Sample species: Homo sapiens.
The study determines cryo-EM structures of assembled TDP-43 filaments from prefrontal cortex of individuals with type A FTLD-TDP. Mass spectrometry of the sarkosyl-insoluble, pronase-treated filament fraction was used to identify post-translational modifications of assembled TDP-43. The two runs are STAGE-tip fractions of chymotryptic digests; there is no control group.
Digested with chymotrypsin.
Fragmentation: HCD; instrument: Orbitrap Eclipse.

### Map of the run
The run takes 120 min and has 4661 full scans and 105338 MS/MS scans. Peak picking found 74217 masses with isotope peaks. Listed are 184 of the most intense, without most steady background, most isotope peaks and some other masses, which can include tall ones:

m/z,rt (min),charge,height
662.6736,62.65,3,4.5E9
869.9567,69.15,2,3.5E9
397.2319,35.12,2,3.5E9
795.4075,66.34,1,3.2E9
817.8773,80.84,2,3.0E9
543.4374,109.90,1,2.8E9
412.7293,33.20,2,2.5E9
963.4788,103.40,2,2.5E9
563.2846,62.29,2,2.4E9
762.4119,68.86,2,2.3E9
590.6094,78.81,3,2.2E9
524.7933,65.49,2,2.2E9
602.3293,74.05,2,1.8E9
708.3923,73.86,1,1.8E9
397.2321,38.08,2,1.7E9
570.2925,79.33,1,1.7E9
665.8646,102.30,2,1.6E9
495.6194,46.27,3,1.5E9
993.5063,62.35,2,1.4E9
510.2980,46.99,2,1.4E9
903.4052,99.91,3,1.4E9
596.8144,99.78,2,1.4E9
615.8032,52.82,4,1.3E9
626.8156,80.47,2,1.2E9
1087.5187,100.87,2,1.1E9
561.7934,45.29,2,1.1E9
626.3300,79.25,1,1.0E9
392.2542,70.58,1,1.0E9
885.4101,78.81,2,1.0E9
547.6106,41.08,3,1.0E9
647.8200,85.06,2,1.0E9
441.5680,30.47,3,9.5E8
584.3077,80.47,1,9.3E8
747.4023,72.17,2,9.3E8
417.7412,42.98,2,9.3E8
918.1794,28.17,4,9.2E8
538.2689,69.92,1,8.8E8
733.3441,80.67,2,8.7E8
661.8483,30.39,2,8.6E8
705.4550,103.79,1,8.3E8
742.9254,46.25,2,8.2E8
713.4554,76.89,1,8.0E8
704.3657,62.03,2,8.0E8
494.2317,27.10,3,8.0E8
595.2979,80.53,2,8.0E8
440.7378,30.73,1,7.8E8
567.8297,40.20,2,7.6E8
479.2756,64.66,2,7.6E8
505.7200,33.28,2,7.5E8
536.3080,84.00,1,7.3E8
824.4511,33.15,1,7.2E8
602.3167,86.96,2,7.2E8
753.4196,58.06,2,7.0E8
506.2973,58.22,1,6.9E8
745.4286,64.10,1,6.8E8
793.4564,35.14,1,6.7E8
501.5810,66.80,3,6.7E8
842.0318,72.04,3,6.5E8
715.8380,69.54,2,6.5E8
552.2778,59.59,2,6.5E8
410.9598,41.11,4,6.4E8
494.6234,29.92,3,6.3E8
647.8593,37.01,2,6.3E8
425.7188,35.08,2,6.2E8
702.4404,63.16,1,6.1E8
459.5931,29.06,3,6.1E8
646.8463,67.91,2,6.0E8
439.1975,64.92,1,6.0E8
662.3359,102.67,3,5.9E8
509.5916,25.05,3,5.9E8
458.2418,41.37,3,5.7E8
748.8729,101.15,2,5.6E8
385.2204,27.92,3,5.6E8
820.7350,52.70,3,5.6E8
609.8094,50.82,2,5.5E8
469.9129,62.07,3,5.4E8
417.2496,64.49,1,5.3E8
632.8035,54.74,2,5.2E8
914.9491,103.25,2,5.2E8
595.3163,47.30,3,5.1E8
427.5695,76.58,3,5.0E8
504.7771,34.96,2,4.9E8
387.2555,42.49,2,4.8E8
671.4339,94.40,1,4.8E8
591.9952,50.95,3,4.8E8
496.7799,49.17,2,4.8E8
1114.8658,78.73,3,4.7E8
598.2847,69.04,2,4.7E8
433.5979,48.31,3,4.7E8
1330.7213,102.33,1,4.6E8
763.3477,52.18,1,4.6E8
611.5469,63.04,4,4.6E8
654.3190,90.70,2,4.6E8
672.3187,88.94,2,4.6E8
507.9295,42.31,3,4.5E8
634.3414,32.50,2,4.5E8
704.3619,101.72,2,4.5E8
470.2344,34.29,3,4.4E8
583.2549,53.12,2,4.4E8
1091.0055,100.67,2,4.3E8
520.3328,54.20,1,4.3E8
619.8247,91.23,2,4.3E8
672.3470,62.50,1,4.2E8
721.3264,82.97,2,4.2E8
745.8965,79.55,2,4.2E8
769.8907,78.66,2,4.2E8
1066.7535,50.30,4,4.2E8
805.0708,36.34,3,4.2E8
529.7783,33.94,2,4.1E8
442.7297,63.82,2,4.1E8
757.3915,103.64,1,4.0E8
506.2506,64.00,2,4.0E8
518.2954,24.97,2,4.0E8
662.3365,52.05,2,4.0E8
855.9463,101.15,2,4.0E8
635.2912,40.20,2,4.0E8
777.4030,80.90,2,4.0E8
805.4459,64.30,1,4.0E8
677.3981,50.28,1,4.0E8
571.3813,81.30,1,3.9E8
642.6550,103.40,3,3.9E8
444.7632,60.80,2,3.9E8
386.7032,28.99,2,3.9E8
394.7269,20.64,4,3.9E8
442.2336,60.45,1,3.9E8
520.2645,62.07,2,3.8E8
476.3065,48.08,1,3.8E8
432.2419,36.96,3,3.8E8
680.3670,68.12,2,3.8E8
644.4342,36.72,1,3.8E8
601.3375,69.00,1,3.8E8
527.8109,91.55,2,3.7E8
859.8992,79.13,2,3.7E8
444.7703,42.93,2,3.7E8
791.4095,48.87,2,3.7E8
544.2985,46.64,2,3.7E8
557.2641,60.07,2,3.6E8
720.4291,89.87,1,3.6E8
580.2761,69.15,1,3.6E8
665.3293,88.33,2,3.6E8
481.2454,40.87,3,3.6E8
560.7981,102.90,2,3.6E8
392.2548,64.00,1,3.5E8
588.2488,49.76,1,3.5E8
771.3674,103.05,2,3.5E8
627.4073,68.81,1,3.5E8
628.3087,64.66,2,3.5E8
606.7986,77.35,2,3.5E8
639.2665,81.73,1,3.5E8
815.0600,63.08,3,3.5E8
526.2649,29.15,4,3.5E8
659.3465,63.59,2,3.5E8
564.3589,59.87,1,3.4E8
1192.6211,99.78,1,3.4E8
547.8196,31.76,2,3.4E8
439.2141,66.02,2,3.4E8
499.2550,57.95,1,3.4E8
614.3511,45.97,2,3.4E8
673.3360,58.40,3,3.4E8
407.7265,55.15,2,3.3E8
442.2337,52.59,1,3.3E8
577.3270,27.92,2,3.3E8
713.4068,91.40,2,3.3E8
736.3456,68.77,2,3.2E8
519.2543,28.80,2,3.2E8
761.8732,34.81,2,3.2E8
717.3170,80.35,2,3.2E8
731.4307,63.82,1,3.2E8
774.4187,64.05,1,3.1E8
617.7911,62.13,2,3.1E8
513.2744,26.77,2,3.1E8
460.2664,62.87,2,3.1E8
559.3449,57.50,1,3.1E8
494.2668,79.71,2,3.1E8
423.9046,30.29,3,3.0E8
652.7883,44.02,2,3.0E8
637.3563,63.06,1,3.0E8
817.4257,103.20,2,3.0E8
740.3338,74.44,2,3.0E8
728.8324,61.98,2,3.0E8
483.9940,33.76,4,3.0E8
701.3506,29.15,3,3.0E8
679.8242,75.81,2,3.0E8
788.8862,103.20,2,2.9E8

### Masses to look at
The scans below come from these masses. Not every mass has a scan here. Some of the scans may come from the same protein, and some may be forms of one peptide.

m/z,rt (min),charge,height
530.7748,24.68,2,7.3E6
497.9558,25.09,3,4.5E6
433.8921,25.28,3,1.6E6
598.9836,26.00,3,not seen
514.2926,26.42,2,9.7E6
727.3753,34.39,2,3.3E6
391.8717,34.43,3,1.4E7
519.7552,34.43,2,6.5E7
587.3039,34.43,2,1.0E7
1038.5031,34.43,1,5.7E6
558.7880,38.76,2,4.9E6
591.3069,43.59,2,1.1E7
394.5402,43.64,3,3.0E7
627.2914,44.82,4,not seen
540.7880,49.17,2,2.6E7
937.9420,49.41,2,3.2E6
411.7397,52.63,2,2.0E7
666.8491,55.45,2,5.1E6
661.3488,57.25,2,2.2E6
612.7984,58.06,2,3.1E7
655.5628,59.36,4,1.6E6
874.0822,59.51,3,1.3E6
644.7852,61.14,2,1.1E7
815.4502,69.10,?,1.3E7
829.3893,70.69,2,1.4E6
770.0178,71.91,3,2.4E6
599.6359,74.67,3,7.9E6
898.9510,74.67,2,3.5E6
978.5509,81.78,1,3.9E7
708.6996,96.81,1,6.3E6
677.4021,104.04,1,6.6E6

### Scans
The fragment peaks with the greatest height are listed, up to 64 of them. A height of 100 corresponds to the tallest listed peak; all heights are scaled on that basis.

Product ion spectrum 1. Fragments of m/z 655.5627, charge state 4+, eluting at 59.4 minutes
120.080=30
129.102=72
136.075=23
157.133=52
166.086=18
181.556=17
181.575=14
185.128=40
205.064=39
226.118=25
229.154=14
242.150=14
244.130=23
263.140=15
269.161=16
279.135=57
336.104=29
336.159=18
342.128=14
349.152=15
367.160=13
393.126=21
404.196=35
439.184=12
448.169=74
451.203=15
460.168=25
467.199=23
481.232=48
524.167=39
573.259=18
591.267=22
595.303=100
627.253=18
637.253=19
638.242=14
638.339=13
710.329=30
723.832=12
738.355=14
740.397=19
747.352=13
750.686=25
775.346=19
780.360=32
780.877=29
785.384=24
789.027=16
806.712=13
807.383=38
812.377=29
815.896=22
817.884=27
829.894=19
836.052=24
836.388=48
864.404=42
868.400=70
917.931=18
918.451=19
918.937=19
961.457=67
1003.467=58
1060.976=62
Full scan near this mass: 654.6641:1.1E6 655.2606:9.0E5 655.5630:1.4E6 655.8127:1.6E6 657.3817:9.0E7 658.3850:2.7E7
Rank 1: LAADKDGNVTC(cam)EREVPGPDC(cam)RFL
Estimated confidence: 0.99
From: Fascin (FSCN1, Q16658)
Assigned peaks:
| m/z | ion |
|---|---|
| 120.08 | immonium F |
| 157.13 | a(2) |
| 185.13 | b(2) |
| 244.13 | internal-DK |
| 367.16 | internal-PGPD |
| 404.20 | y(6) 2+ |
| 481.23 | y(8) 2+ |
| 595.30 | y(4) |
| 710.33 | y(5) |
| 780.36 | b(14) 2+ |
| 785.38 | b(8) |
| 807.38 | y(6) |
| 812.38 | y(21) 3+ |
| 829.89 | b(15) 2+ |
| 836.05 | y(22) 3+ |
| 836.39 | y(22) 3+ 13C |
| 864.40 | y(7) |
| 868.40 | y(14) 2+ |
| 917.93 | y(15) 2+ |
| 961.46 | y(8) |
| 1003.47 | y(17) 2+ |
| 1060.98 | y(18) 2+ |

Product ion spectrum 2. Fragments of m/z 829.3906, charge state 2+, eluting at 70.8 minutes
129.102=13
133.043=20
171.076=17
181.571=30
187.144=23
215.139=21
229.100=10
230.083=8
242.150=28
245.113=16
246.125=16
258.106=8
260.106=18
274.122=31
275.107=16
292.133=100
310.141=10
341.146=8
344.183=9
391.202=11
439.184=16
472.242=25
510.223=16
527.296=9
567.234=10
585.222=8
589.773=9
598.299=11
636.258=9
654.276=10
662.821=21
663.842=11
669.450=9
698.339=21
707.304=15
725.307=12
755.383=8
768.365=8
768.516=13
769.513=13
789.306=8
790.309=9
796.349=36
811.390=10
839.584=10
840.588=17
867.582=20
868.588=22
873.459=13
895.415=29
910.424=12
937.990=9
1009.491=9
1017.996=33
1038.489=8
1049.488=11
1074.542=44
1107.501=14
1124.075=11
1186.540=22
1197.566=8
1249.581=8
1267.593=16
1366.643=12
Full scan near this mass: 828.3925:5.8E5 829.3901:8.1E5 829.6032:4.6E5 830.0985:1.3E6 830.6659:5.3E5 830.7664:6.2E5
Rank 1: TLEQPPDEAGSAAVC(cam)L
Estimated confidence: 0.90
From: Fascin (FSCN1, Q16658)
Assigned peaks:
| m/z | ion |
|---|---|
| 133.04 | immonium C(cam) |
| 187.14 | a(2) |
| 215.14 | b(2) |
| 242.15 | internal-AAV |
| 274.12 | y(2)-H2O |
| 292.13 | y(2) |
| 310.14 | internal-PPD |
| 344.18 | b(3) |
| 391.20 | y(3) |
| 439.18 | internal-PPDE |
| 472.24 | b(4) |
| 510.22 | internal-PPDEA |
| 910.42 | b(8) |
| 1038.49 | b(10) |
| 1107.50 | b(11)-H2O |
| 1186.54 | y(12) |
| 1249.58 | b(13)-H2O |
| 1267.59 | b(13) |
| 1366.64 | b(14) |

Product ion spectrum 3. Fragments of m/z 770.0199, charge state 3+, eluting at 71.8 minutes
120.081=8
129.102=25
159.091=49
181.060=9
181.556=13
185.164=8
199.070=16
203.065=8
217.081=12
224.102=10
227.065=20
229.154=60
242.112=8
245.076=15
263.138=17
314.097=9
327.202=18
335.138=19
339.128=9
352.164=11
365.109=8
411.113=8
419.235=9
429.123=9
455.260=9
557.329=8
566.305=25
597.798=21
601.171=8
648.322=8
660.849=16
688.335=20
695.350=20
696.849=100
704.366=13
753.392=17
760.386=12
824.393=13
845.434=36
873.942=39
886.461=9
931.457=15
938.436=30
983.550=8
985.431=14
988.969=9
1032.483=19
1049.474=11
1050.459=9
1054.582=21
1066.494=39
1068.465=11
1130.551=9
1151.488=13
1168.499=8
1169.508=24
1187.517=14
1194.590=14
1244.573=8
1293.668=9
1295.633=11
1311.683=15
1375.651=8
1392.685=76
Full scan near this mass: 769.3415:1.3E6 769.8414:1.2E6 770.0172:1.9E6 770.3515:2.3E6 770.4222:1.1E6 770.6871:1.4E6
Rank 1: EDSDDGPSLPTKQNEEFRPF
Estimated confidence: 0.99
From: Protein RER1 (RER1, O15258)
Assigned peaks:
| m/z | ion |
|---|---|
| 120.08 | immonium F |
| 203.07 | internal-DS |
| 217.08 | a(2) |
| 224.10 | internal-GPS-H2O |
| 227.07 | b(2)-H2O |
| 242.11 | internal-GPS |
| 245.08 | b(2) |
| 263.14 | y(2) |
| 314.10 | b(3)-H2O |
| 327.20 | internal-PTK |
| 419.24 | y(3) |
| 429.12 | b(4)-H2O |
| 455.26 | internal-PTKQ |
| 566.31 | y(4) |
| 597.80 | y(9) 2+ |
| 601.17 | b(6)-H2O |
| 648.32 | y(10) 2+ |
| 688.34 | y(11)-NH3 2+ |
| 695.35 | y(5) |
| 696.85 | y(11) 2+ |
| 753.39 | y(12) 2+ |
| 824.39 | y(6) |
| 845.43 | y(14) 2+ |
| 873.94 | y(15) 2+ |
| 931.46 | y(16) 2+ |
| 938.44 | y(7) |
| 988.97 | y(17) 2+ |
| 1032.48 | y(18) 2+ |
| 1049.47 | y(8)-NH3 |
| 1066.49 | y(8) |
| 1194.59 | y(9) |
| 1295.63 | y(10) |
| 1375.65 | y(11)-NH3 |
| 1392.69 | y(11) |

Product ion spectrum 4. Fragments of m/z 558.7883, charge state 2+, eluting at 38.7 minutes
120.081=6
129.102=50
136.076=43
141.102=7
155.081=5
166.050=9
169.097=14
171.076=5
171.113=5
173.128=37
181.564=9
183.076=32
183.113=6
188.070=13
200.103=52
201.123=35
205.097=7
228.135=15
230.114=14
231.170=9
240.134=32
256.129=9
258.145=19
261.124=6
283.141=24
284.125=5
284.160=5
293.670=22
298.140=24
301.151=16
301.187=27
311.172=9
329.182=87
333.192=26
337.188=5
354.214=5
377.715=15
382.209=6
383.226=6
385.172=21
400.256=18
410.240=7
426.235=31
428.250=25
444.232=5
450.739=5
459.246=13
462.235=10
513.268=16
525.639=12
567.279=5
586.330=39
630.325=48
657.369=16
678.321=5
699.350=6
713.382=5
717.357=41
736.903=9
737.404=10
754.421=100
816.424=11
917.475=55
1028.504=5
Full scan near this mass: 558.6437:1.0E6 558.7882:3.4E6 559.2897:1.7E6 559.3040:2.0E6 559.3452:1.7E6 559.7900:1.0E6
Rank 1: AQTVSPAEKW
Estimated confidence: 0.99
From: Fascin (FSCN1, Q16658)
Assigned peaks:
| m/z | ion |
|---|---|
| 183.08 | b(2)-NH3 |
| 200.10 | b(2) |
| 205.10 | y(1) |
| 256.13 | internal-SPA |
| 283.14 | b(3)-H2O |
| 284.13 | b(3)-NH3 |
| 284.16 | internal-VSP |
| 298.14 | internal-PAE |
| 301.15 | b(3) |
| 311.17 | internal-QTV-H2O |
| 329.18 | internal-QTV |
| 333.19 | y(2) |
| 382.21 | b(4)-H2O |
| 385.17 | internal-SPAE |
| 426.24 | internal-PAEK |
| 462.24 | y(3) |
| 567.28 | b(6)-NH3 |
| 630.33 | y(5) |
| 699.35 | y(6)-H2O |
| 717.36 | y(6) |
| 816.42 | y(7) |
| 917.48 | y(8) |
| 1028.50 | y(9)-NH3 |

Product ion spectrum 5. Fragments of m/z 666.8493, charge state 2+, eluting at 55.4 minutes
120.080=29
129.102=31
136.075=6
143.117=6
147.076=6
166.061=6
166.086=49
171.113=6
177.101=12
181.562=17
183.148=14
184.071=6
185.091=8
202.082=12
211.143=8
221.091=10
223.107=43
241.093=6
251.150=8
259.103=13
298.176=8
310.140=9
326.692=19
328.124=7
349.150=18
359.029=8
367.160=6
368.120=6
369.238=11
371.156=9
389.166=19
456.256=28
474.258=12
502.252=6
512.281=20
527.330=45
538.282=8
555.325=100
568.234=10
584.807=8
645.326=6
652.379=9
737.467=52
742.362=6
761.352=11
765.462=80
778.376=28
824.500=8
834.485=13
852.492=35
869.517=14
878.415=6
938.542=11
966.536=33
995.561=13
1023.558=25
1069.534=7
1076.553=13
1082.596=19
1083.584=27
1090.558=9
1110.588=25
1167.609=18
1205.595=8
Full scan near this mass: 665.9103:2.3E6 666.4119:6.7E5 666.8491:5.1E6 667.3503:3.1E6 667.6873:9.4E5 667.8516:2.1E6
Rank 1: LGREVPISNGSGF
Estimated confidence: 0.99
From: Serine protease HTRA2, mitochondrial (HTRA2, O43464)
Assigned peaks:
| m/z | ion |
|---|---|
| 120.08 | immonium F |
| 143.12 | a(2) |
| 166.09 | y(1) |
| 171.11 | b(2) |
| 183.15 | internal-PI-CO |
| 184.07 | internal-SN-H2O |
| 202.08 | internal-SN |
| 211.14 | internal-PI |
| 223.11 | y(2) |
| 241.09 | internal-SNG-H2O |
| 259.10 | internal-SNG |
| 298.18 | internal-PIS |
| 310.14 | y(3) |
| 326.69 | b(6) 2+ |
| 349.15 | y(4)-H2O |
| 367.16 | y(4) |
| 456.26 | b(4) |
| 512.28 | b(10) 2+ |
| 527.33 | a(5) |
| 555.33 | b(5) |
| 568.23 | y(6) |
| 652.38 | b(6) |
| 737.47 | a(7) |
| 761.35 | y(8)-NH3 |
| 765.46 | b(7) |
| 778.38 | y(8) |
| 824.50 | a(8) |
| 834.49 | b(8)-H2O |
| 852.49 | b(8) |
| 938.54 | a(9) |
| 966.54 | b(9) |
| 995.56 | a(10) |
| 1023.56 | b(10) |
| 1082.60 | a(11) |
| 1110.59 | b(11) |
| 1167.61 | b(12) |

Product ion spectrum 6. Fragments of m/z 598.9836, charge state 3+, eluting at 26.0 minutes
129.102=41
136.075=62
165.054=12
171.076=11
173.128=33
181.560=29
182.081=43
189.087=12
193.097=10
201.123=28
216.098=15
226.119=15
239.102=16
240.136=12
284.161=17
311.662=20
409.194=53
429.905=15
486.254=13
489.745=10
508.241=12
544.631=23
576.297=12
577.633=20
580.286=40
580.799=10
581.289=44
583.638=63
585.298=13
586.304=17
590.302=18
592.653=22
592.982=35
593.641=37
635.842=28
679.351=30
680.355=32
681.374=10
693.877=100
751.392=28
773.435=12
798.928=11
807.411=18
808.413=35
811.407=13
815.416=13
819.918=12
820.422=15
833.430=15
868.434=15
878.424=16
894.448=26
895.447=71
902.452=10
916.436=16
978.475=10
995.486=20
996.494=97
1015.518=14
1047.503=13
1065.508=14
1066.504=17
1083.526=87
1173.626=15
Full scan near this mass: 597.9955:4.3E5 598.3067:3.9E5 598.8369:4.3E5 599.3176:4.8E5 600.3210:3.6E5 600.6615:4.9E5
Rank 1: RHDGRLVARPEPATGY
Estimated confidence: 0.90
From: Fascin (FSCN1, Q16658)
Assigned peaks:
| m/z | ion |
|---|---|
| 136.08 | immonium Y |
| 182.08 | y(1) |
| 239.10 | y(2) |
| 311.66 | b(5) 2+ |
| 409.19 | b(3) |
| 508.24 | y(5) |
| 592.98 | p-H2O 3+ |
| 635.84 | b(11)-NH3 2+ |
| 693.88 | y(13) 2+ |
| 751.39 | y(14) 2+ |
| 798.93 | b(15)-NH3 2+ |
| 811.41 | y(15)-NH3 2+ |
| 819.92 | y(15) 2+ |
| 820.42 | y(15) 2+ 13C |
| 1173.63 | y(11) |

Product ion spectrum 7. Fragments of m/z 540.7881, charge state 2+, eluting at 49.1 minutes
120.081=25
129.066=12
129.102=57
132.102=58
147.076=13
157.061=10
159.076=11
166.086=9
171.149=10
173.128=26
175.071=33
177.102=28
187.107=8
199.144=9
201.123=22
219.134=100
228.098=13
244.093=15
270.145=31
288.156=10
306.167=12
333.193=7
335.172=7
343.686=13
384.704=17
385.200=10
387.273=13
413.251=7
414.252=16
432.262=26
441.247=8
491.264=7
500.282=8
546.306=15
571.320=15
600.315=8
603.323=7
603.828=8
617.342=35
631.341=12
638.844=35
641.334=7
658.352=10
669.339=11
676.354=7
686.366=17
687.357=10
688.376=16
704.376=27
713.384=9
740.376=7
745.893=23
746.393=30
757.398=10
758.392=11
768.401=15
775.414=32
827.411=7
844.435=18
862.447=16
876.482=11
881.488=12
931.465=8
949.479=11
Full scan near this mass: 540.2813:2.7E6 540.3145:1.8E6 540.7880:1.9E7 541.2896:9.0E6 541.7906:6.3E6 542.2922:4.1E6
Rank 1: GFKVNASASSL
Estimated confidence: 0.99
From: Fascin (FSCN1, Q16658)
Assigned peaks:
| m/z | ion |
|---|---|
| 120.08 | immonium F |
| 132.10 | y(1) |
| 147.08 | internal-SS-CO |
| 157.06 | internal-SS-H2O |
| 159.08 | internal-AS |
| 175.07 | internal-SS |
| 177.10 | a(2) |
| 201.12 | y(2)-H2O |
| 219.13 | y(2) |
| 288.16 | y(3)-H2O |
| 306.17 | y(3) |
| 333.19 | b(3) |
| 343.69 | b(7)-H2O 2+ |
| 413.25 | internal-KVNA |
| 414.25 | b(4)-H2O |
| 432.26 | b(4) |
| 546.31 | b(5) |
| 600.32 | b(6)-NH3 |
| 617.34 | b(6) |
| 686.37 | b(7)-H2O |
| 704.38 | b(7) |
| 757.40 | b(8)-H2O |
| 758.39 | b(8)-NH3 |
| 775.41 | b(8) |
| 844.44 | b(9)-H2O |
| 862.45 | b(9) |
| 876.48 | y(9) |
| 931.47 | b(10)-H2O |
| 949.48 | b(10) |

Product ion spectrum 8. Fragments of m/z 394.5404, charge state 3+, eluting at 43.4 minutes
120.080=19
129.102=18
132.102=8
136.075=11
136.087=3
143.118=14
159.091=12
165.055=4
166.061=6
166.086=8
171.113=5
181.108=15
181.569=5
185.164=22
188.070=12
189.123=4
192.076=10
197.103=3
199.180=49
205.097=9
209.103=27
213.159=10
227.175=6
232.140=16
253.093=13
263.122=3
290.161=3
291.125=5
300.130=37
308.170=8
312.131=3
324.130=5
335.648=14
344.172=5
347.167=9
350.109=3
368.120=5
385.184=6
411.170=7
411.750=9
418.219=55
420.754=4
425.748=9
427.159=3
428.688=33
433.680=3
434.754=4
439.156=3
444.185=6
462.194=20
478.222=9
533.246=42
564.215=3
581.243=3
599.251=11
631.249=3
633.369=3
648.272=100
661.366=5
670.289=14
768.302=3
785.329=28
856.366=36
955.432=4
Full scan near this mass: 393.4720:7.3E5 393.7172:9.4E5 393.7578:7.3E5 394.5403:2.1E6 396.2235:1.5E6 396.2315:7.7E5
Rank 1: LIVAHDDGRW
Estimated confidence: 0.99
From: Fascin (FSCN1, Q16658)
Assigned peaks:
| m/z | ion |
|---|---|
| 143.12 | internal-VA-CO |
| 159.09 | immonium W |
| 171.11 | internal-VA |
| 181.11 | internal-AH-CO |
| 185.16 | internal-IV-CO |
| 199.18 | a(2) |
| 205.10 | y(1) |
| 209.10 | internal-AH |
| 213.16 | internal-IV |
| 227.18 | b(2) |
| 253.09 | internal-HD |
| 308.17 | internal-VAH |
| 324.13 | internal-AHD |
| 344.17 | y(2)-NH3 |
| 368.12 | internal-HDD |
| 418.22 | y(3) |
| 428.69 | y(7) 2+ |
| 439.16 | internal-AHDD |
| 444.19 | internal-DDGR |
| 478.22 | y(8) 2+ |
| 533.25 | y(4) |
| 631.25 | y(5)-NH3 |
| 648.27 | y(5) |
| 768.30 | y(6)-NH3 |
| 785.33 | y(6) |
| 856.37 | y(7) |
| 955.43 | y(8) |

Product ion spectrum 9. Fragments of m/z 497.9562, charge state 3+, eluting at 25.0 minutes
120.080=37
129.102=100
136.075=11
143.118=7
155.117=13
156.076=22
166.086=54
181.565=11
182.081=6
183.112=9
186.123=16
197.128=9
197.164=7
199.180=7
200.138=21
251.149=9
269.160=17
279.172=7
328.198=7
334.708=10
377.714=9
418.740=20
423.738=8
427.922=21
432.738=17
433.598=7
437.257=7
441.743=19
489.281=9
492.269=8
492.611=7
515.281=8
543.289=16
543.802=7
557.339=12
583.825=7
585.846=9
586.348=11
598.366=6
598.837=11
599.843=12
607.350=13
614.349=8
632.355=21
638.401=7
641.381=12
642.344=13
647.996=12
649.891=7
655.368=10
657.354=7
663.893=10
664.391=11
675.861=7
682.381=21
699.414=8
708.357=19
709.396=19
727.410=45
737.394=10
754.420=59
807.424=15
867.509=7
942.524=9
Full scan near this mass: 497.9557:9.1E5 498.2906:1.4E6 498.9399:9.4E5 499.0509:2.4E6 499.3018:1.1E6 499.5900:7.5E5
Rank 1: KAGKATKVGKDELF
Estimated confidence: 0.99
From: Fascin (FSCN1, Q16658)
Assigned peaks:
| m/z | ion |
|---|---|
| 120.08 | b(3)-H2O 2+ |
| 166.09 | y(1) |
| 183.11 | b(2)-NH3 |
| 200.14 | b(2) |
| 279.17 | y(2) |
| 328.20 | internal-AGKA |
| 334.71 | b(7)-NH3 2+ |
| 557.34 | b(6) |
| 598.84 | b(12)-NH3 2+ |
| 607.35 | b(12) 2+ |
| 655.37 | b(13)-NH3 2+ |
| 663.89 | b(13) 2+ |
| 664.39 | b(13) 2+ 13C |
| 682.38 | y(13) 2+ |
| 708.36 | y(6) |
| 807.42 | y(7) |

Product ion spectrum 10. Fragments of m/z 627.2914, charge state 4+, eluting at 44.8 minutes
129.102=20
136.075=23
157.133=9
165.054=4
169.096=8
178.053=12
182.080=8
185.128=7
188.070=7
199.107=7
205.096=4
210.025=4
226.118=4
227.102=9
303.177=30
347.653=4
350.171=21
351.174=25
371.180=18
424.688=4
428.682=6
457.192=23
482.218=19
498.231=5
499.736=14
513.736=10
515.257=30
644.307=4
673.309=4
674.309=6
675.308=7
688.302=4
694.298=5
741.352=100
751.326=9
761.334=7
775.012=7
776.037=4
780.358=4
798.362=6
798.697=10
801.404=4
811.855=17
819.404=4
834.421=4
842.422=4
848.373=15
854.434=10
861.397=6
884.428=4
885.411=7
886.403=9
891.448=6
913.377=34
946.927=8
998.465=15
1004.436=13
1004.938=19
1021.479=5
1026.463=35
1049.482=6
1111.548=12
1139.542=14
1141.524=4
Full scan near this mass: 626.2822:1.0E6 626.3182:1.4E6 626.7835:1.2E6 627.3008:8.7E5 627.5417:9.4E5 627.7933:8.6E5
Relative to scan 1, the neutral mass is about 113.09 Da lighter. Recurring here: that scan's b(2) and b(14) 2+. Moved by the same mass, divided by the ion's charge: scan 1's y(4) to 482.22 (y(3) here), y(6) to 694.30 (y(5) here), y(6) 2+ to 347.65 (y(5) 2+ here), y(7) to 751.33 (y(6) here), y(8) to 848.37 (y(7) here).
Rank 1: LAADKDGNVTC(cam)EREVPGPDC(cam)RF
Estimated confidence: 0.99
From: Fascin (FSCN1, Q16658)
Assigned peaks:
| m/z | ion |
|---|---|
| 157.13 | a(2) |
| 185.13 | b(2) |
| 347.65 | y(5) 2+ |
| 424.69 | y(7) 2+ |
| 482.22 | y(3) |
| 694.30 | y(5) |
| 751.33 | y(6) |
| 761.33 | y(12) 2+ |
| 780.36 | b(14) 2+ |
| 798.36 | y(21) 3+ |
| 798.70 | y(21) 3+ 13C |
| 811.86 | y(13) 2+ |
| 848.37 | y(7) |
| 861.40 | y(14) 2+ |
| 946.93 | y(16) 2+ |
| 1004.44 | y(17) 2+ |
| 1004.94 | y(17) 2+ 13C |

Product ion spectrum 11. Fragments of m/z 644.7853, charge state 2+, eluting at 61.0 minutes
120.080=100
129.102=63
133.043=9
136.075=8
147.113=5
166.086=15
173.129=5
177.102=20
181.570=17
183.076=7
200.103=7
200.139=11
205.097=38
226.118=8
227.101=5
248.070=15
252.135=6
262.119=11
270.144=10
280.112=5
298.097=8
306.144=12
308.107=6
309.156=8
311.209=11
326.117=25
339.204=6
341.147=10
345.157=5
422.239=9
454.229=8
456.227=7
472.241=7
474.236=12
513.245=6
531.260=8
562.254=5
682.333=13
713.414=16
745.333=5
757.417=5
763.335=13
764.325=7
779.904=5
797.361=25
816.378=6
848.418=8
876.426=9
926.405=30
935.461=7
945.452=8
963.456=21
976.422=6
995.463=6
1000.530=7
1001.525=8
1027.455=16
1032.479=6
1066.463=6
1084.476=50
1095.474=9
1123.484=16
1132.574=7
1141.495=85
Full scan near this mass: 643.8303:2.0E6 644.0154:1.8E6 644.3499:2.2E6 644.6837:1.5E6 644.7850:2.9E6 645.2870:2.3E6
Rank 1: FGGTEDRLSC(cam)F
Estimated confidence: 0.99
From: Fascin (FSCN1, Q16658)
Assigned peaks:
| m/z | ion |
|---|---|
| 120.08 | immonium F |
| 133.04 | immonium C(cam) |
| 166.09 | y(1) |
| 177.10 | a(2) |
| 205.10 | b(2) |
| 248.07 | internal-SC(cam) |
| 262.12 | b(3) |
| 308.11 | y(2)-H2O |
| 326.12 | y(2) |
| 345.16 | b(4)-H2O |
| 562.25 | b(10) 2+ |
| 682.33 | y(5) |
| 745.33 | b(7)-H2O |
| 763.34 | b(7) |
| 797.36 | y(6) |
| 876.43 | b(8) |
| 926.41 | y(7) |
| 935.46 | a(9) |
| 945.45 | b(9)-H2O |
| 963.46 | b(9) |
| 1027.46 | y(8) |
| 1066.46 | y(9)-H2O |
| 1084.48 | y(9) |
| 1123.48 | b(10) |
| 1141.50 | y(10) |

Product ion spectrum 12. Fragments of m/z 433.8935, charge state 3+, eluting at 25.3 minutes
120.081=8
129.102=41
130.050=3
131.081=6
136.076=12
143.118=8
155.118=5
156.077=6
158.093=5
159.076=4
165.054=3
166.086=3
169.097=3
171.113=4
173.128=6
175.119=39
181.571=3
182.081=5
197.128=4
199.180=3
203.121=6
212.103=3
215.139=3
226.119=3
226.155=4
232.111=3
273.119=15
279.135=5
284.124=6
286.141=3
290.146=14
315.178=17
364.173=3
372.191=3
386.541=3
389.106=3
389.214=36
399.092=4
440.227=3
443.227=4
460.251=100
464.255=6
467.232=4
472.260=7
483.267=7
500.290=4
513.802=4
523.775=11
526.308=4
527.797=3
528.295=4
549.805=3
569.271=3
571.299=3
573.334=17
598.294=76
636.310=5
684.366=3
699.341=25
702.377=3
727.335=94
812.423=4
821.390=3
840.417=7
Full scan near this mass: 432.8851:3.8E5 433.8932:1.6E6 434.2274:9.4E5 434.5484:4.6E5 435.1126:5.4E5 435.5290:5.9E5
Rank 1: SARPADEIAVDR
Estimated confidence: 0.99
From: Fascin (FSCN1, Q16658)
Assigned peaks:
| m/z | ion |
|---|---|
| 131.08 | a(2) |
| 143.12 | internal-AV-CO |
| 158.09 | b(3) 2+ |
| 159.08 | b(2) |
| 169.10 | internal-PA |
| 171.11 | internal-AV |
| 175.12 | y(1) |
| 273.12 | y(2)-NH3 |
| 284.12 | internal-PAD |
| 286.14 | internal-AVD |
| 290.15 | y(2) |
| 315.18 | b(3) |
| 364.17 | b(7) 2+ |
| 372.19 | y(3)-NH3 |
| 389.21 | y(3) |
| 440.23 | internal-RPAD |
| 443.23 | y(4)-NH3 |
| 460.25 | y(4) |
| 483.27 | b(5) |
| 571.30 | y(10) 2+ |
| 573.33 | y(5) |
| 598.29 | b(6) |
| 684.37 | y(6)-H2O |
| 699.34 | a(7) |
| 702.38 | y(6) |
| 727.34 | b(7) |
| 812.42 | a(8) |
| 840.42 | b(8) |

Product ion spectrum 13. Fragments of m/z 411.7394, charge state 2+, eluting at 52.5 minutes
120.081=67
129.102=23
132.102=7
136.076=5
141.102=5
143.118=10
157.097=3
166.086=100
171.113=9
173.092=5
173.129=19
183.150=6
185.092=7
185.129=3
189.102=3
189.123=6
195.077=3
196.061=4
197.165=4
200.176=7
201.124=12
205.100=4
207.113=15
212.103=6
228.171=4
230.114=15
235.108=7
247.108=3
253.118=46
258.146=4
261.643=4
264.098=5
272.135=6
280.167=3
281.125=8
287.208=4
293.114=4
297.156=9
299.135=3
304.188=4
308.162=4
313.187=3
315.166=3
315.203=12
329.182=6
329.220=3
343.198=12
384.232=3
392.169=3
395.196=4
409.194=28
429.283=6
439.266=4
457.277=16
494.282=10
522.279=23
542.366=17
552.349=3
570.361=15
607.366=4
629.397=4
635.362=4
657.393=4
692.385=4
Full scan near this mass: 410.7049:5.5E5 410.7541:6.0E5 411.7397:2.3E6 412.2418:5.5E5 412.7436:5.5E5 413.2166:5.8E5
Rank 1: KVTAGISF
Estimated confidence: 0.95
From: Serine protease HTRA2, mitochondrial (HTRA2, O43464) (or a close relative)
Assigned peaks:
| m/z | ion |
|---|---|
| 120.08 | immonium F |
| 143.12 | internal-GI-CO |
| 166.09 | y(1) |
| 171.11 | internal-GI |
| 173.09 | internal-TA |
| 173.13 | internal-VT-CO |
| 200.18 | a(2) |
| 201.12 | internal-VT |
| 212.10 | internal-TAG-H2O |
| 228.17 | b(2) |
| 230.11 | internal-TAG |
| 235.11 | y(2)-H2O |
| 253.12 | y(2) |
| 258.15 | internal-GIS |
| 329.18 | internal-VTAG |
| 329.22 | b(3) |
| 343.20 | internal-TAGI |
| 429.28 | a(5) |
| 439.27 | b(5)-H2O |
| 457.28 | b(5) |
| 542.37 | a(6) |
| 552.35 | b(6)-H2O |
| 570.36 | b(6) |
| 629.40 | a(7) |
| 657.39 | b(7) |

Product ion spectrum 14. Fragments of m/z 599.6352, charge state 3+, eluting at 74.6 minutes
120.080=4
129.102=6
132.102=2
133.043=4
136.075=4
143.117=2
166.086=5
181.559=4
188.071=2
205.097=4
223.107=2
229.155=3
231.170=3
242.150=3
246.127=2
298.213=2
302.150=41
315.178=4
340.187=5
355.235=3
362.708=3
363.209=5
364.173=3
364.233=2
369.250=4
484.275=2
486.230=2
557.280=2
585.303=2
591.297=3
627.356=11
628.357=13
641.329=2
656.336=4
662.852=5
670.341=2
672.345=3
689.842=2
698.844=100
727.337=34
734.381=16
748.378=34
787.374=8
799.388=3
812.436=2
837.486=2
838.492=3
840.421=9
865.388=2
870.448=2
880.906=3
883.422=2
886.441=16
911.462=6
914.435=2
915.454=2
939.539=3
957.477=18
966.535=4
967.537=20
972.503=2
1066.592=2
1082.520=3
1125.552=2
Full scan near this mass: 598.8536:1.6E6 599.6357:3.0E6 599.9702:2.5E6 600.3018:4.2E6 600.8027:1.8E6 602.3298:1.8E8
Relative to scan 12, the neutral mass is about 497.23 Da heavier. Shared peaks include that scan's b(3), b(7), b(7) 2+ and b(8). Shifted by that mass: scan 12's y(1) to 672.35 (y(5) here), y(2) to 787.37 (y(6) here), y(3) to 886.44 (y(7) here), y(4) to 957.48 (y(8) here).
Rank 1: SARPADEIAVDRDVPW
Estimated confidence: 0.99
From: Fascin (FSCN1, Q16658)
Assigned peaks:
| m/z | ion |
|---|---|
| 205.10 | y(1) |
| 302.15 | y(2) |
| 315.18 | b(3) |
| 364.17 | b(7) 2+ |
| 486.23 | internal-VDRD |
| 591.30 | y(10)-H2O 2+ |
| 641.33 | b(12) 2+ |
| 672.35 | y(5) |
| 689.84 | b(13)-H2O 2+ |
| 698.84 | b(13) 2+ |
| 727.34 | b(7) |
| 748.38 | b(14) 2+ |
| 787.37 | y(6) |
| 840.42 | b(8) |
| 886.44 | y(7) |
| 911.46 | b(9) |
| 957.48 | y(8) |
| 1125.55 | b(11) |

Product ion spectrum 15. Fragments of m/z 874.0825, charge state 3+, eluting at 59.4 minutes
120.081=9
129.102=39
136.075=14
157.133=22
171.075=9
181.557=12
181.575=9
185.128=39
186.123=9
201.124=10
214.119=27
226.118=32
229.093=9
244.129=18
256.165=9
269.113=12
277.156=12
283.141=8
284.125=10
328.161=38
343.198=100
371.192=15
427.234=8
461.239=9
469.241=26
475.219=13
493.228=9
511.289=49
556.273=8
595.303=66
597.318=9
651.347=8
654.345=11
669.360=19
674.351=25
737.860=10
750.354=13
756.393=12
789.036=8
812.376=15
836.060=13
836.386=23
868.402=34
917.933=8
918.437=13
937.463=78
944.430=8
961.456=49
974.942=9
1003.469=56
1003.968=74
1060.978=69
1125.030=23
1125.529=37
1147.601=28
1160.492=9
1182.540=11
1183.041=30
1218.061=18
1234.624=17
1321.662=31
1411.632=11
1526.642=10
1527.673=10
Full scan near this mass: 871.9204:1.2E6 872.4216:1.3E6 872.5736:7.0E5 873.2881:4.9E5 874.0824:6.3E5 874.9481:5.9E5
Rank 1: LAADKDGNVTC(cam)EREVPGPDC(cam)RFL via the M+1 peak
Estimated confidence: 0.99
From: Fascin (FSCN1, Q16658)
Assigned peaks:
| m/z | ion |
|---|---|
| 120.08 | immonium F |
| 157.13 | a(2) |
| 185.13 | b(2) |
| 256.17 | b(3) |
| 343.20 | a(4) |
| 371.19 | b(4) |
| 595.30 | y(4) |
| 737.86 | y(12) 2+ |
| 812.38 | y(21) 3+ |
| 868.40 | y(14) 2+ |
| 917.93 | y(15) 2+ |
| 918.44 | y(15) 2+ 13C |
| 944.43 | y(8)-NH3 |
| 961.46 | y(8) |
| 1003.47 | y(17) 2+ |
| 1003.97 | b(19)-H2O 2+ |
| 1060.98 | y(18) 2+ |
| 1125.03 | y(19) 2+ |
| 1125.53 | y(19) 2+ 13C |
| 1182.54 | y(20) 2+ |
| 1183.04 | y(20) 2+ 13C |
| 1218.06 | y(21) 2+ |

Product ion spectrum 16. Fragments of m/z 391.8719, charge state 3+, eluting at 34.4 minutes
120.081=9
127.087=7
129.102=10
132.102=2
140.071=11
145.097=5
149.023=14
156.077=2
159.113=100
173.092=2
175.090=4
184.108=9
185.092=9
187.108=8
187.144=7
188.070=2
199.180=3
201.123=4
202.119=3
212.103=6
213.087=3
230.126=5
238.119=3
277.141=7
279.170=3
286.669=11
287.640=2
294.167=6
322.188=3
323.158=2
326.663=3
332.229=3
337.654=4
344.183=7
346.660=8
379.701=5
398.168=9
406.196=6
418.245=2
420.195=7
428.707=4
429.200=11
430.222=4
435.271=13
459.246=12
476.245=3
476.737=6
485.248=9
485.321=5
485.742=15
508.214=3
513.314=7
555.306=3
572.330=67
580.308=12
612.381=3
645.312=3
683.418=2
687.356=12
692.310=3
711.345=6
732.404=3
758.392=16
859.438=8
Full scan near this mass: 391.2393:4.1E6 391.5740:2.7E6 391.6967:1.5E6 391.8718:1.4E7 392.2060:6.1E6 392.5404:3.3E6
Rank 1: SVQTADHRFL
Estimated confidence: 0.99
From: Fascin (FSCN1, Q16658)
Assigned peaks:
| m/z | ion |
|---|---|
| 120.08 | immonium F |
| 132.10 | y(1) |
| 145.10 | internal-TA-CO |
| 159.11 | a(2) |
| 173.09 | internal-TA |
| 187.11 | b(2) |
| 279.17 | y(2) |
| 286.67 | y(4) 2+ |
| 294.17 | internal-HR |
| 344.18 | y(5) 2+ |
| 379.70 | y(6) 2+ |
| 418.25 | y(3)-NH3 |
| 430.22 | y(7) 2+ |
| 435.27 | y(3) |
| 485.25 | y(8)-H2O 2+ |
| 485.74 | y(8)-NH3 2+ |
| 555.31 | y(4)-NH3 |
| 572.33 | y(4) |
| 687.36 | y(5) |
| 758.39 | y(6) |
| 859.44 | y(7) |

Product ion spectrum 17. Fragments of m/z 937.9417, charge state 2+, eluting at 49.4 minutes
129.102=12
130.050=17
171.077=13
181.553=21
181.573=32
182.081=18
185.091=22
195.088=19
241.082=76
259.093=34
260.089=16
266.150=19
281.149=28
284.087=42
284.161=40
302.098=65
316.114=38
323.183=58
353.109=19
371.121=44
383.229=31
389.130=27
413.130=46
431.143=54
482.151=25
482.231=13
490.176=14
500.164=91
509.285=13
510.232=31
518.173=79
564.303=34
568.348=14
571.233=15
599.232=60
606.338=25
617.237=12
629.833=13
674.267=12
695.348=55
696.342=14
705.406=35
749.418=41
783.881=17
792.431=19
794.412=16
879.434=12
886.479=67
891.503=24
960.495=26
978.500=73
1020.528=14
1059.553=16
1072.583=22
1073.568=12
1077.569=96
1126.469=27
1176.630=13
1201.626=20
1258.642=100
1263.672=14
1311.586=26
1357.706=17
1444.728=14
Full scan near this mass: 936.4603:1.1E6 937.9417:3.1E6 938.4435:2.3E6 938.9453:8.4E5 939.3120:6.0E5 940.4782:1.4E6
Rank 1: (ac)-SEGDSVGESVHGKPSVVY
Estimated confidence: 0.99
From: Protein RER1 (RER1, O15258)
Assigned peaks:
| m/z | ion |
|---|---|
| 130.05 | b(1) |
| 182.08 | y(1) |
| 185.09 | internal-PS |
| 195.09 | internal-HG |
| 241.08 | b(2)-H2O |
| 259.09 | b(2) |
| 260.09 | internal-GDS |
| 266.15 | internal-PSV-H2O |
| 281.15 | y(2) |
| 284.09 | internal-EGD-H2O |
| 284.16 | internal-PSV |
| 302.10 | internal-EGD |
| 316.11 | b(3) |
| 323.18 | internal-HGK |
| 383.23 | internal-PSVV |
| 389.13 | internal-EGDS |
| 413.13 | b(4)-H2O |
| 431.14 | b(4) |
| 490.18 | a(5) |
| 500.16 | b(5)-H2O |
| 518.17 | b(5) |
| 564.30 | y(5) |
| 599.23 | b(6)-H2O |
| 617.24 | b(6) |
| 629.83 | y(12) 2+ |
| 674.27 | b(7) |
| 749.42 | y(7) |
| 886.48 | y(8) |
| 1072.58 | y(10) |
| 1126.47 | b(11) |
| 1201.63 | y(11) |
| 1258.64 | y(12) |
| 1311.59 | b(13) |
| 1357.71 | y(13) |
| 1444.73 | y(14) |

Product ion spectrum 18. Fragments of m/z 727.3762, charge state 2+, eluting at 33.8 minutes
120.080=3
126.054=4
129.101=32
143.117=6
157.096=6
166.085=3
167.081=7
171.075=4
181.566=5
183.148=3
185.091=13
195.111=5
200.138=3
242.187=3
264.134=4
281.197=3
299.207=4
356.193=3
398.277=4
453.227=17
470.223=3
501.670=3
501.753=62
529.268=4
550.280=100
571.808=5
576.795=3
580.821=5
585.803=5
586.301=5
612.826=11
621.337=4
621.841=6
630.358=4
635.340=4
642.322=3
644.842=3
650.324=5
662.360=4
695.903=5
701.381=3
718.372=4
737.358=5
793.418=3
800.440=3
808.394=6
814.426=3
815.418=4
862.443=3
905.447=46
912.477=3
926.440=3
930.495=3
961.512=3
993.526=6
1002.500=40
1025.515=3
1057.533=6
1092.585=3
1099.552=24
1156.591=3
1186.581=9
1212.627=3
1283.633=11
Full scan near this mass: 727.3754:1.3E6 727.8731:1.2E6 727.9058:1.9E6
Rank 1: AVPSPPPASPRSQY
Estimated confidence: 0.99
From: Serine protease HTRA2, mitochondrial (HTRA2, O43464)
Assigned peaks:
| m/z | ion |
|---|---|
| 143.12 | a(2) |
| 157.10 | internal-PS-CO |
| 167.08 | internal-PS-H2O |
| 185.09 | internal-PS |
| 195.11 | internal-PP |
| 453.23 | y(8) 2+ |
| 501.75 | y(9) 2+ |
| 550.28 | y(10) 2+ |
| 642.32 | y(12) 2+ |
| 650.32 | y(5) |
| 718.37 | p-H2O 2+ |
| 737.36 | y(6) |
| 808.39 | y(7) |
| 905.45 | y(8) |
| 1002.50 | y(9) |
| 1099.55 | y(10) |
| 1186.58 | y(11) |
| 1283.63 | y(12) |

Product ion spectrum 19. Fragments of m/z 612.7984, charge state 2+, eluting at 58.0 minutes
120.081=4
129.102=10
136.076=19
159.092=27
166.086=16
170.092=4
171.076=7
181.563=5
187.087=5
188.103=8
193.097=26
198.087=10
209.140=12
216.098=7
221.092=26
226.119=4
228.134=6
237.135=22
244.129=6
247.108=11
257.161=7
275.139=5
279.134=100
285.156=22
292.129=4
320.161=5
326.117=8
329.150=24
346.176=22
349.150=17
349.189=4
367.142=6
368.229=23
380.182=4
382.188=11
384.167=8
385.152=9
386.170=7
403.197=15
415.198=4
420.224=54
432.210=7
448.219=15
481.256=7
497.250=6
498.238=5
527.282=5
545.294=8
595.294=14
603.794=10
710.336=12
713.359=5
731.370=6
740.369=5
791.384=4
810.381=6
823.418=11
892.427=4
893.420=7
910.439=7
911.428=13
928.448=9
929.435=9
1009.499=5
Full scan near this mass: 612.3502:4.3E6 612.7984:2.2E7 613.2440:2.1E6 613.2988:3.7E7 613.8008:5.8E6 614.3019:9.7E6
Rank 1: QSWLDKSTPY
Estimated confidence: 0.99
From: Protein RER1 (RER1, O15258)
Assigned peaks:
| m/z | ion |
|---|---|
| 136.08 | immonium Y |
| 159.09 | immonium W |
| 188.10 | a(2) |
| 198.09 | b(2)-H2O |
| 216.10 | b(2) |
| 279.13 | y(2) |
| 380.18 | y(3) |
| 384.17 | b(3)-H2O |
| 385.15 | b(3)-NH3 |
| 415.20 | internal-WLD |
| 432.21 | internal-DKST |
| 497.25 | b(4)-H2O |
| 498.24 | b(4)-NH3 |
| 603.79 | p-H2O 2+ |
| 710.34 | y(6) |
| 740.37 | b(6)-H2O |
| 823.42 | y(7) |
| 928.45 | b(8)-H2O |
| 929.44 | b(8)-NH3 |
| 1009.50 | y(8) |

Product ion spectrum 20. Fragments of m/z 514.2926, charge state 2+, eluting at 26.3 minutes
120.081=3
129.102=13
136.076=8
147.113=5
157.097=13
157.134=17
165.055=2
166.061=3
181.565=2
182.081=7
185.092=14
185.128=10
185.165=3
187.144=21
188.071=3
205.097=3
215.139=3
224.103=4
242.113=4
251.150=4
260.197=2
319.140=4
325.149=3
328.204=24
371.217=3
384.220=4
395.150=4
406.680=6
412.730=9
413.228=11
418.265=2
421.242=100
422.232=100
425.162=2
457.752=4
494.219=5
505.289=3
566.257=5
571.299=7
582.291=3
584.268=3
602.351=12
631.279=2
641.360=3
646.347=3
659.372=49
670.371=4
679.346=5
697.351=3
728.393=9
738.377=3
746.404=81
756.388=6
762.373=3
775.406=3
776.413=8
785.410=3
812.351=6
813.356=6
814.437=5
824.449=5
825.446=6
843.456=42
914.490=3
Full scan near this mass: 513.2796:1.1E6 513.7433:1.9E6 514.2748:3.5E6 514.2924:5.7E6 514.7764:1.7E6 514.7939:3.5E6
Rank 1: LAPSGPSGTLK
Estimated confidence: 0.99
From: Fascin (FSCN1, Q16658)
Assigned peaks:
| m/z | ion |
|---|---|
| 129.10 | y(1)-H2O |
| 147.11 | y(1) |
| 157.10 | internal-PS-CO |
| 157.13 | a(2) |
| 185.09 | internal-PS |
| 185.13 | b(2) |
| 187.14 | internal-TL-CO |
| 215.14 | internal-TL |
| 224.10 | internal-PSG-H2O |
| 242.11 | internal-PSG |
| 260.20 | y(2) |
| 413.23 | y(9)-H2O 2+ |
| 418.27 | y(4) |
| 422.23 | y(9) 2+ |
| 457.75 | y(10) 2+ |
| 602.35 | y(6) |
| 641.36 | y(7)-H2O |
| 659.37 | y(7) |
| 728.39 | y(8)-H2O |
| 746.40 | y(8) |
| 825.45 | y(9)-H2O |
| 843.46 | y(9) |
| 914.49 | y(10) |

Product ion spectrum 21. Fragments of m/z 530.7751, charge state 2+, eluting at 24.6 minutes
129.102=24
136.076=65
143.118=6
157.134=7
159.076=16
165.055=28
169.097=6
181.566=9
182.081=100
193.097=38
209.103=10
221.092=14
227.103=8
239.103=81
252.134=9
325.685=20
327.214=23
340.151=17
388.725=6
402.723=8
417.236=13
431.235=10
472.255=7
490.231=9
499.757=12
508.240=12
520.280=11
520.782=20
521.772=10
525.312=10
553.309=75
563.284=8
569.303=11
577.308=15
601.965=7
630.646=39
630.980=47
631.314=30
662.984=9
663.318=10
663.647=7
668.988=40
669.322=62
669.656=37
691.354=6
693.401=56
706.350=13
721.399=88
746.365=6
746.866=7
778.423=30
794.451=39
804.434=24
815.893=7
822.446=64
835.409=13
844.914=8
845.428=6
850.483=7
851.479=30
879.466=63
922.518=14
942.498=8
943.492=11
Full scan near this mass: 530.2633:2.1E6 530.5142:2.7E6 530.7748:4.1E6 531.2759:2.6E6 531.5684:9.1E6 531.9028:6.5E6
Compared with scan 6, this peptide measures about 734.39 Da lighter. Shared peaks include scan 6's y(1), y(2) and y(5).
Rank 1: VARPEPATGY
Estimated confidence: 0.99
From: Fascin (FSCN1, Q16658)
Assigned peaks:
| m/z | ion |
|---|---|
| 136.08 | immonium Y |
| 143.12 | a(2) |
| 159.08 | internal-TG |
| 169.10 | internal-PA |
| 182.08 | y(1) |
| 221.09 | y(2)-H2O |
| 227.10 | internal-PE |
| 239.10 | y(2) |
| 325.69 | b(6) 2+ |
| 327.21 | b(3) |
| 340.15 | y(3) |
| 402.72 | b(8)-H2O 2+ |
| 431.24 | b(9)-H2O 2+ |
| 490.23 | y(5)-H2O |
| 508.24 | y(5) |
| 521.77 | p-H2O 2+ |
| 525.31 | a(5) |
| 553.31 | b(5) |
| 693.40 | a(7) |
| 721.40 | b(7) |
| 794.45 | a(8) |
| 804.43 | b(8)-H2O |
| 822.45 | b(8) |
| 851.48 | a(9) |
| 879.47 | b(9) |

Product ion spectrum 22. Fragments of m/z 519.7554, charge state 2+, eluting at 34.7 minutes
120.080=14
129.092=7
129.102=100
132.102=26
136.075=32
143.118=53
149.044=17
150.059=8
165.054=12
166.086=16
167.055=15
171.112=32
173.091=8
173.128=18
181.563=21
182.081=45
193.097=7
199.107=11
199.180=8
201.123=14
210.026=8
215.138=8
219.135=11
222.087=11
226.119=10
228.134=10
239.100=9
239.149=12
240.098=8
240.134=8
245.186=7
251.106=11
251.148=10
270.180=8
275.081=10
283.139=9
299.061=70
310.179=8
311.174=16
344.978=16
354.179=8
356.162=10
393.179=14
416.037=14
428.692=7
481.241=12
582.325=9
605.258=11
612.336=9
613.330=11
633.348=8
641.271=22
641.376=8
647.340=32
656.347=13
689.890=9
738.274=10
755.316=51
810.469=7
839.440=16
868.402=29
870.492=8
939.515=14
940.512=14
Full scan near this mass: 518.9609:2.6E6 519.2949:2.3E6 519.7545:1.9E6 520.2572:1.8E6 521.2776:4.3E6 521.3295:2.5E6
Rank 1: GLINC(cam)GNKY
Estimated confidence: 0.99
From: Fascin (FSCN1, Q16658)
Assigned peaks:
| m/z | ion |
|---|---|
| 136.08 | immonium Y |
| 143.12 | a(2) |
| 171.11 | b(2) |
| 182.08 | y(1) |
| 310.18 | y(2) |
| 481.24 | y(4) |
| 641.27 | y(5) |
| 755.32 | y(6) |
| 868.40 | y(7) |

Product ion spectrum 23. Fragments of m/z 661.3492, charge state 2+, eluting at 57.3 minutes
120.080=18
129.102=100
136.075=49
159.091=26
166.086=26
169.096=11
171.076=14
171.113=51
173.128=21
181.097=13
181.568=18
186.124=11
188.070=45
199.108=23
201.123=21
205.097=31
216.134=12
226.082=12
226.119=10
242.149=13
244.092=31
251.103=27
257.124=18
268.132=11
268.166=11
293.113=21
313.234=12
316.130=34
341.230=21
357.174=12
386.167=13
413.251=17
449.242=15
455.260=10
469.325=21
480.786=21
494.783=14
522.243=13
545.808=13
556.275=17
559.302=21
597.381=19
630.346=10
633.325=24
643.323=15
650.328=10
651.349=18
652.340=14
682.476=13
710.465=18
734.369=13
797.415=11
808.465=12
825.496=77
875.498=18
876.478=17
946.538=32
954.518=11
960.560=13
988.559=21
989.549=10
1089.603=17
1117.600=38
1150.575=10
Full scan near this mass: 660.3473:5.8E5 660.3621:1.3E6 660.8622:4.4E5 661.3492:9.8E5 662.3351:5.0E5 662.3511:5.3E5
Rank 1: RAIKQLDYEW
Estimated confidence: 0.99
From: 5'-AMP-activated protein kinase catalytic subunit alpha-1 (PRKAA1, Q13131)
Assigned peaks:
| m/z | ion |
|---|---|
| 136.08 | immonium Y |
| 159.09 | immonium W |
| 205.10 | y(1) |
| 313.23 | a(3) |
| 316.13 | y(2)-H2O |
| 341.23 | b(3) |
| 357.17 | internal-QLD |
| 413.25 | b(7) 2+ |
| 469.33 | b(4) |
| 494.78 | b(8) 2+ |
| 559.30 | b(9) 2+ |
| 597.38 | b(5) |
| 652.34 | p-H2O 2+ |
| 682.48 | a(6) |
| 710.47 | b(6) |
| 808.47 | b(7)-NH3 |
| 825.50 | b(7) |
| 960.56 | a(8) |
| 988.56 | b(8) |
| 1089.60 | a(9) |
| 1117.60 | b(9) |

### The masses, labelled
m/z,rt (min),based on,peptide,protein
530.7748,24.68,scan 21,VARPEPATGY,FSCN1
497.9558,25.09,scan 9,KAGKATKVGKDELF,FSCN1
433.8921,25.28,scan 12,SARPADEIAVDR,FSCN1
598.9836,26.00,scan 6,RHDGRLVARPEPATGY,FSCN1
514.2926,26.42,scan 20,LAPSGPSGTLK,FSCN1
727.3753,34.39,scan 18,AVPSPPPASPRSQY,HTRA2
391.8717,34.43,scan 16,SVQTADHRFL,FSCN1
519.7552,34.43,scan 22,GLINC(cam)GNKY,FSCN1
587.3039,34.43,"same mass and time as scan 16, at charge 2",SVQTADHRFL,FSCN1
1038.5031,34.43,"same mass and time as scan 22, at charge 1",GLINC(cam)GNKY,FSCN1
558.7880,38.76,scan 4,AQTVSPAEKW,FSCN1
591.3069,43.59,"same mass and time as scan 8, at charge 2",LIVAHDDGRW,FSCN1
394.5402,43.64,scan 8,LIVAHDDGRW,FSCN1
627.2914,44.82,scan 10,LAADKDGNVTC(cam)EREVPGPDC(cam)RF,FSCN1
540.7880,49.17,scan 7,GFKVNASASSL,FSCN1
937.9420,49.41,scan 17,(ac)-SEGDSVGESVHGKPSVVY,RER1
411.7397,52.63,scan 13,KVTAGISF,HTRA2 (or a close relative)
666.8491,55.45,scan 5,LGREVPISNGSGF,HTRA2
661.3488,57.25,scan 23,RAIKQLDYEW,PRKAA1
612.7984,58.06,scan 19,QSWLDKSTPY,RER1
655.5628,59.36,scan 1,LAADKDGNVTC(cam)EREVPGPDC(cam)RFL,FSCN1
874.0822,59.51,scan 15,LAADKDGNVTC(cam)EREVPGPDC(cam)RFL via the M+1 peak,FSCN1
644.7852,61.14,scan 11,FGGTEDRLSC(cam)F,FSCN1
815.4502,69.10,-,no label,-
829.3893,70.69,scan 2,TLEQPPDEAGSAAVC(cam)L,FSCN1
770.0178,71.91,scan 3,EDSDDGPSLPTKQNEEFRPF,RER1
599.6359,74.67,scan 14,SARPADEIAVDRDVPW,FSCN1
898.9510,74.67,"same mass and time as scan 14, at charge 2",SARPADEIAVDRDVPW,FSCN1
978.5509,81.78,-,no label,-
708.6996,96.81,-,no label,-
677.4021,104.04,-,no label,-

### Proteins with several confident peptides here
- Scans 1, 2, 4, 6, 7, 8, 9, 10, 11, 12, 14, 15, 16, 20, 21 and 22: 15 peptides of Fascin (FSCN1, Q16658). These scans cover residues 15-23, 30-40, 47-62, 70-101, 112-132, 156-171, 187-212 and 231-254 of its 493 residues.
- Scans 3, 17 and 19: 3 peptides of Protein RER1 (RER1, O15258). These scans cover residues 2-19, 30-39 and 93-112 of its 196 residues.
- Scans 5, 13 and 18: 3 peptides of Serine protease HTRA2, mitochondrial (HTRA2, O43464). These scans cover residues 134-147, 173-185 and 324-331 of its 458 residues. 1 of the peptides could also come from a close relative.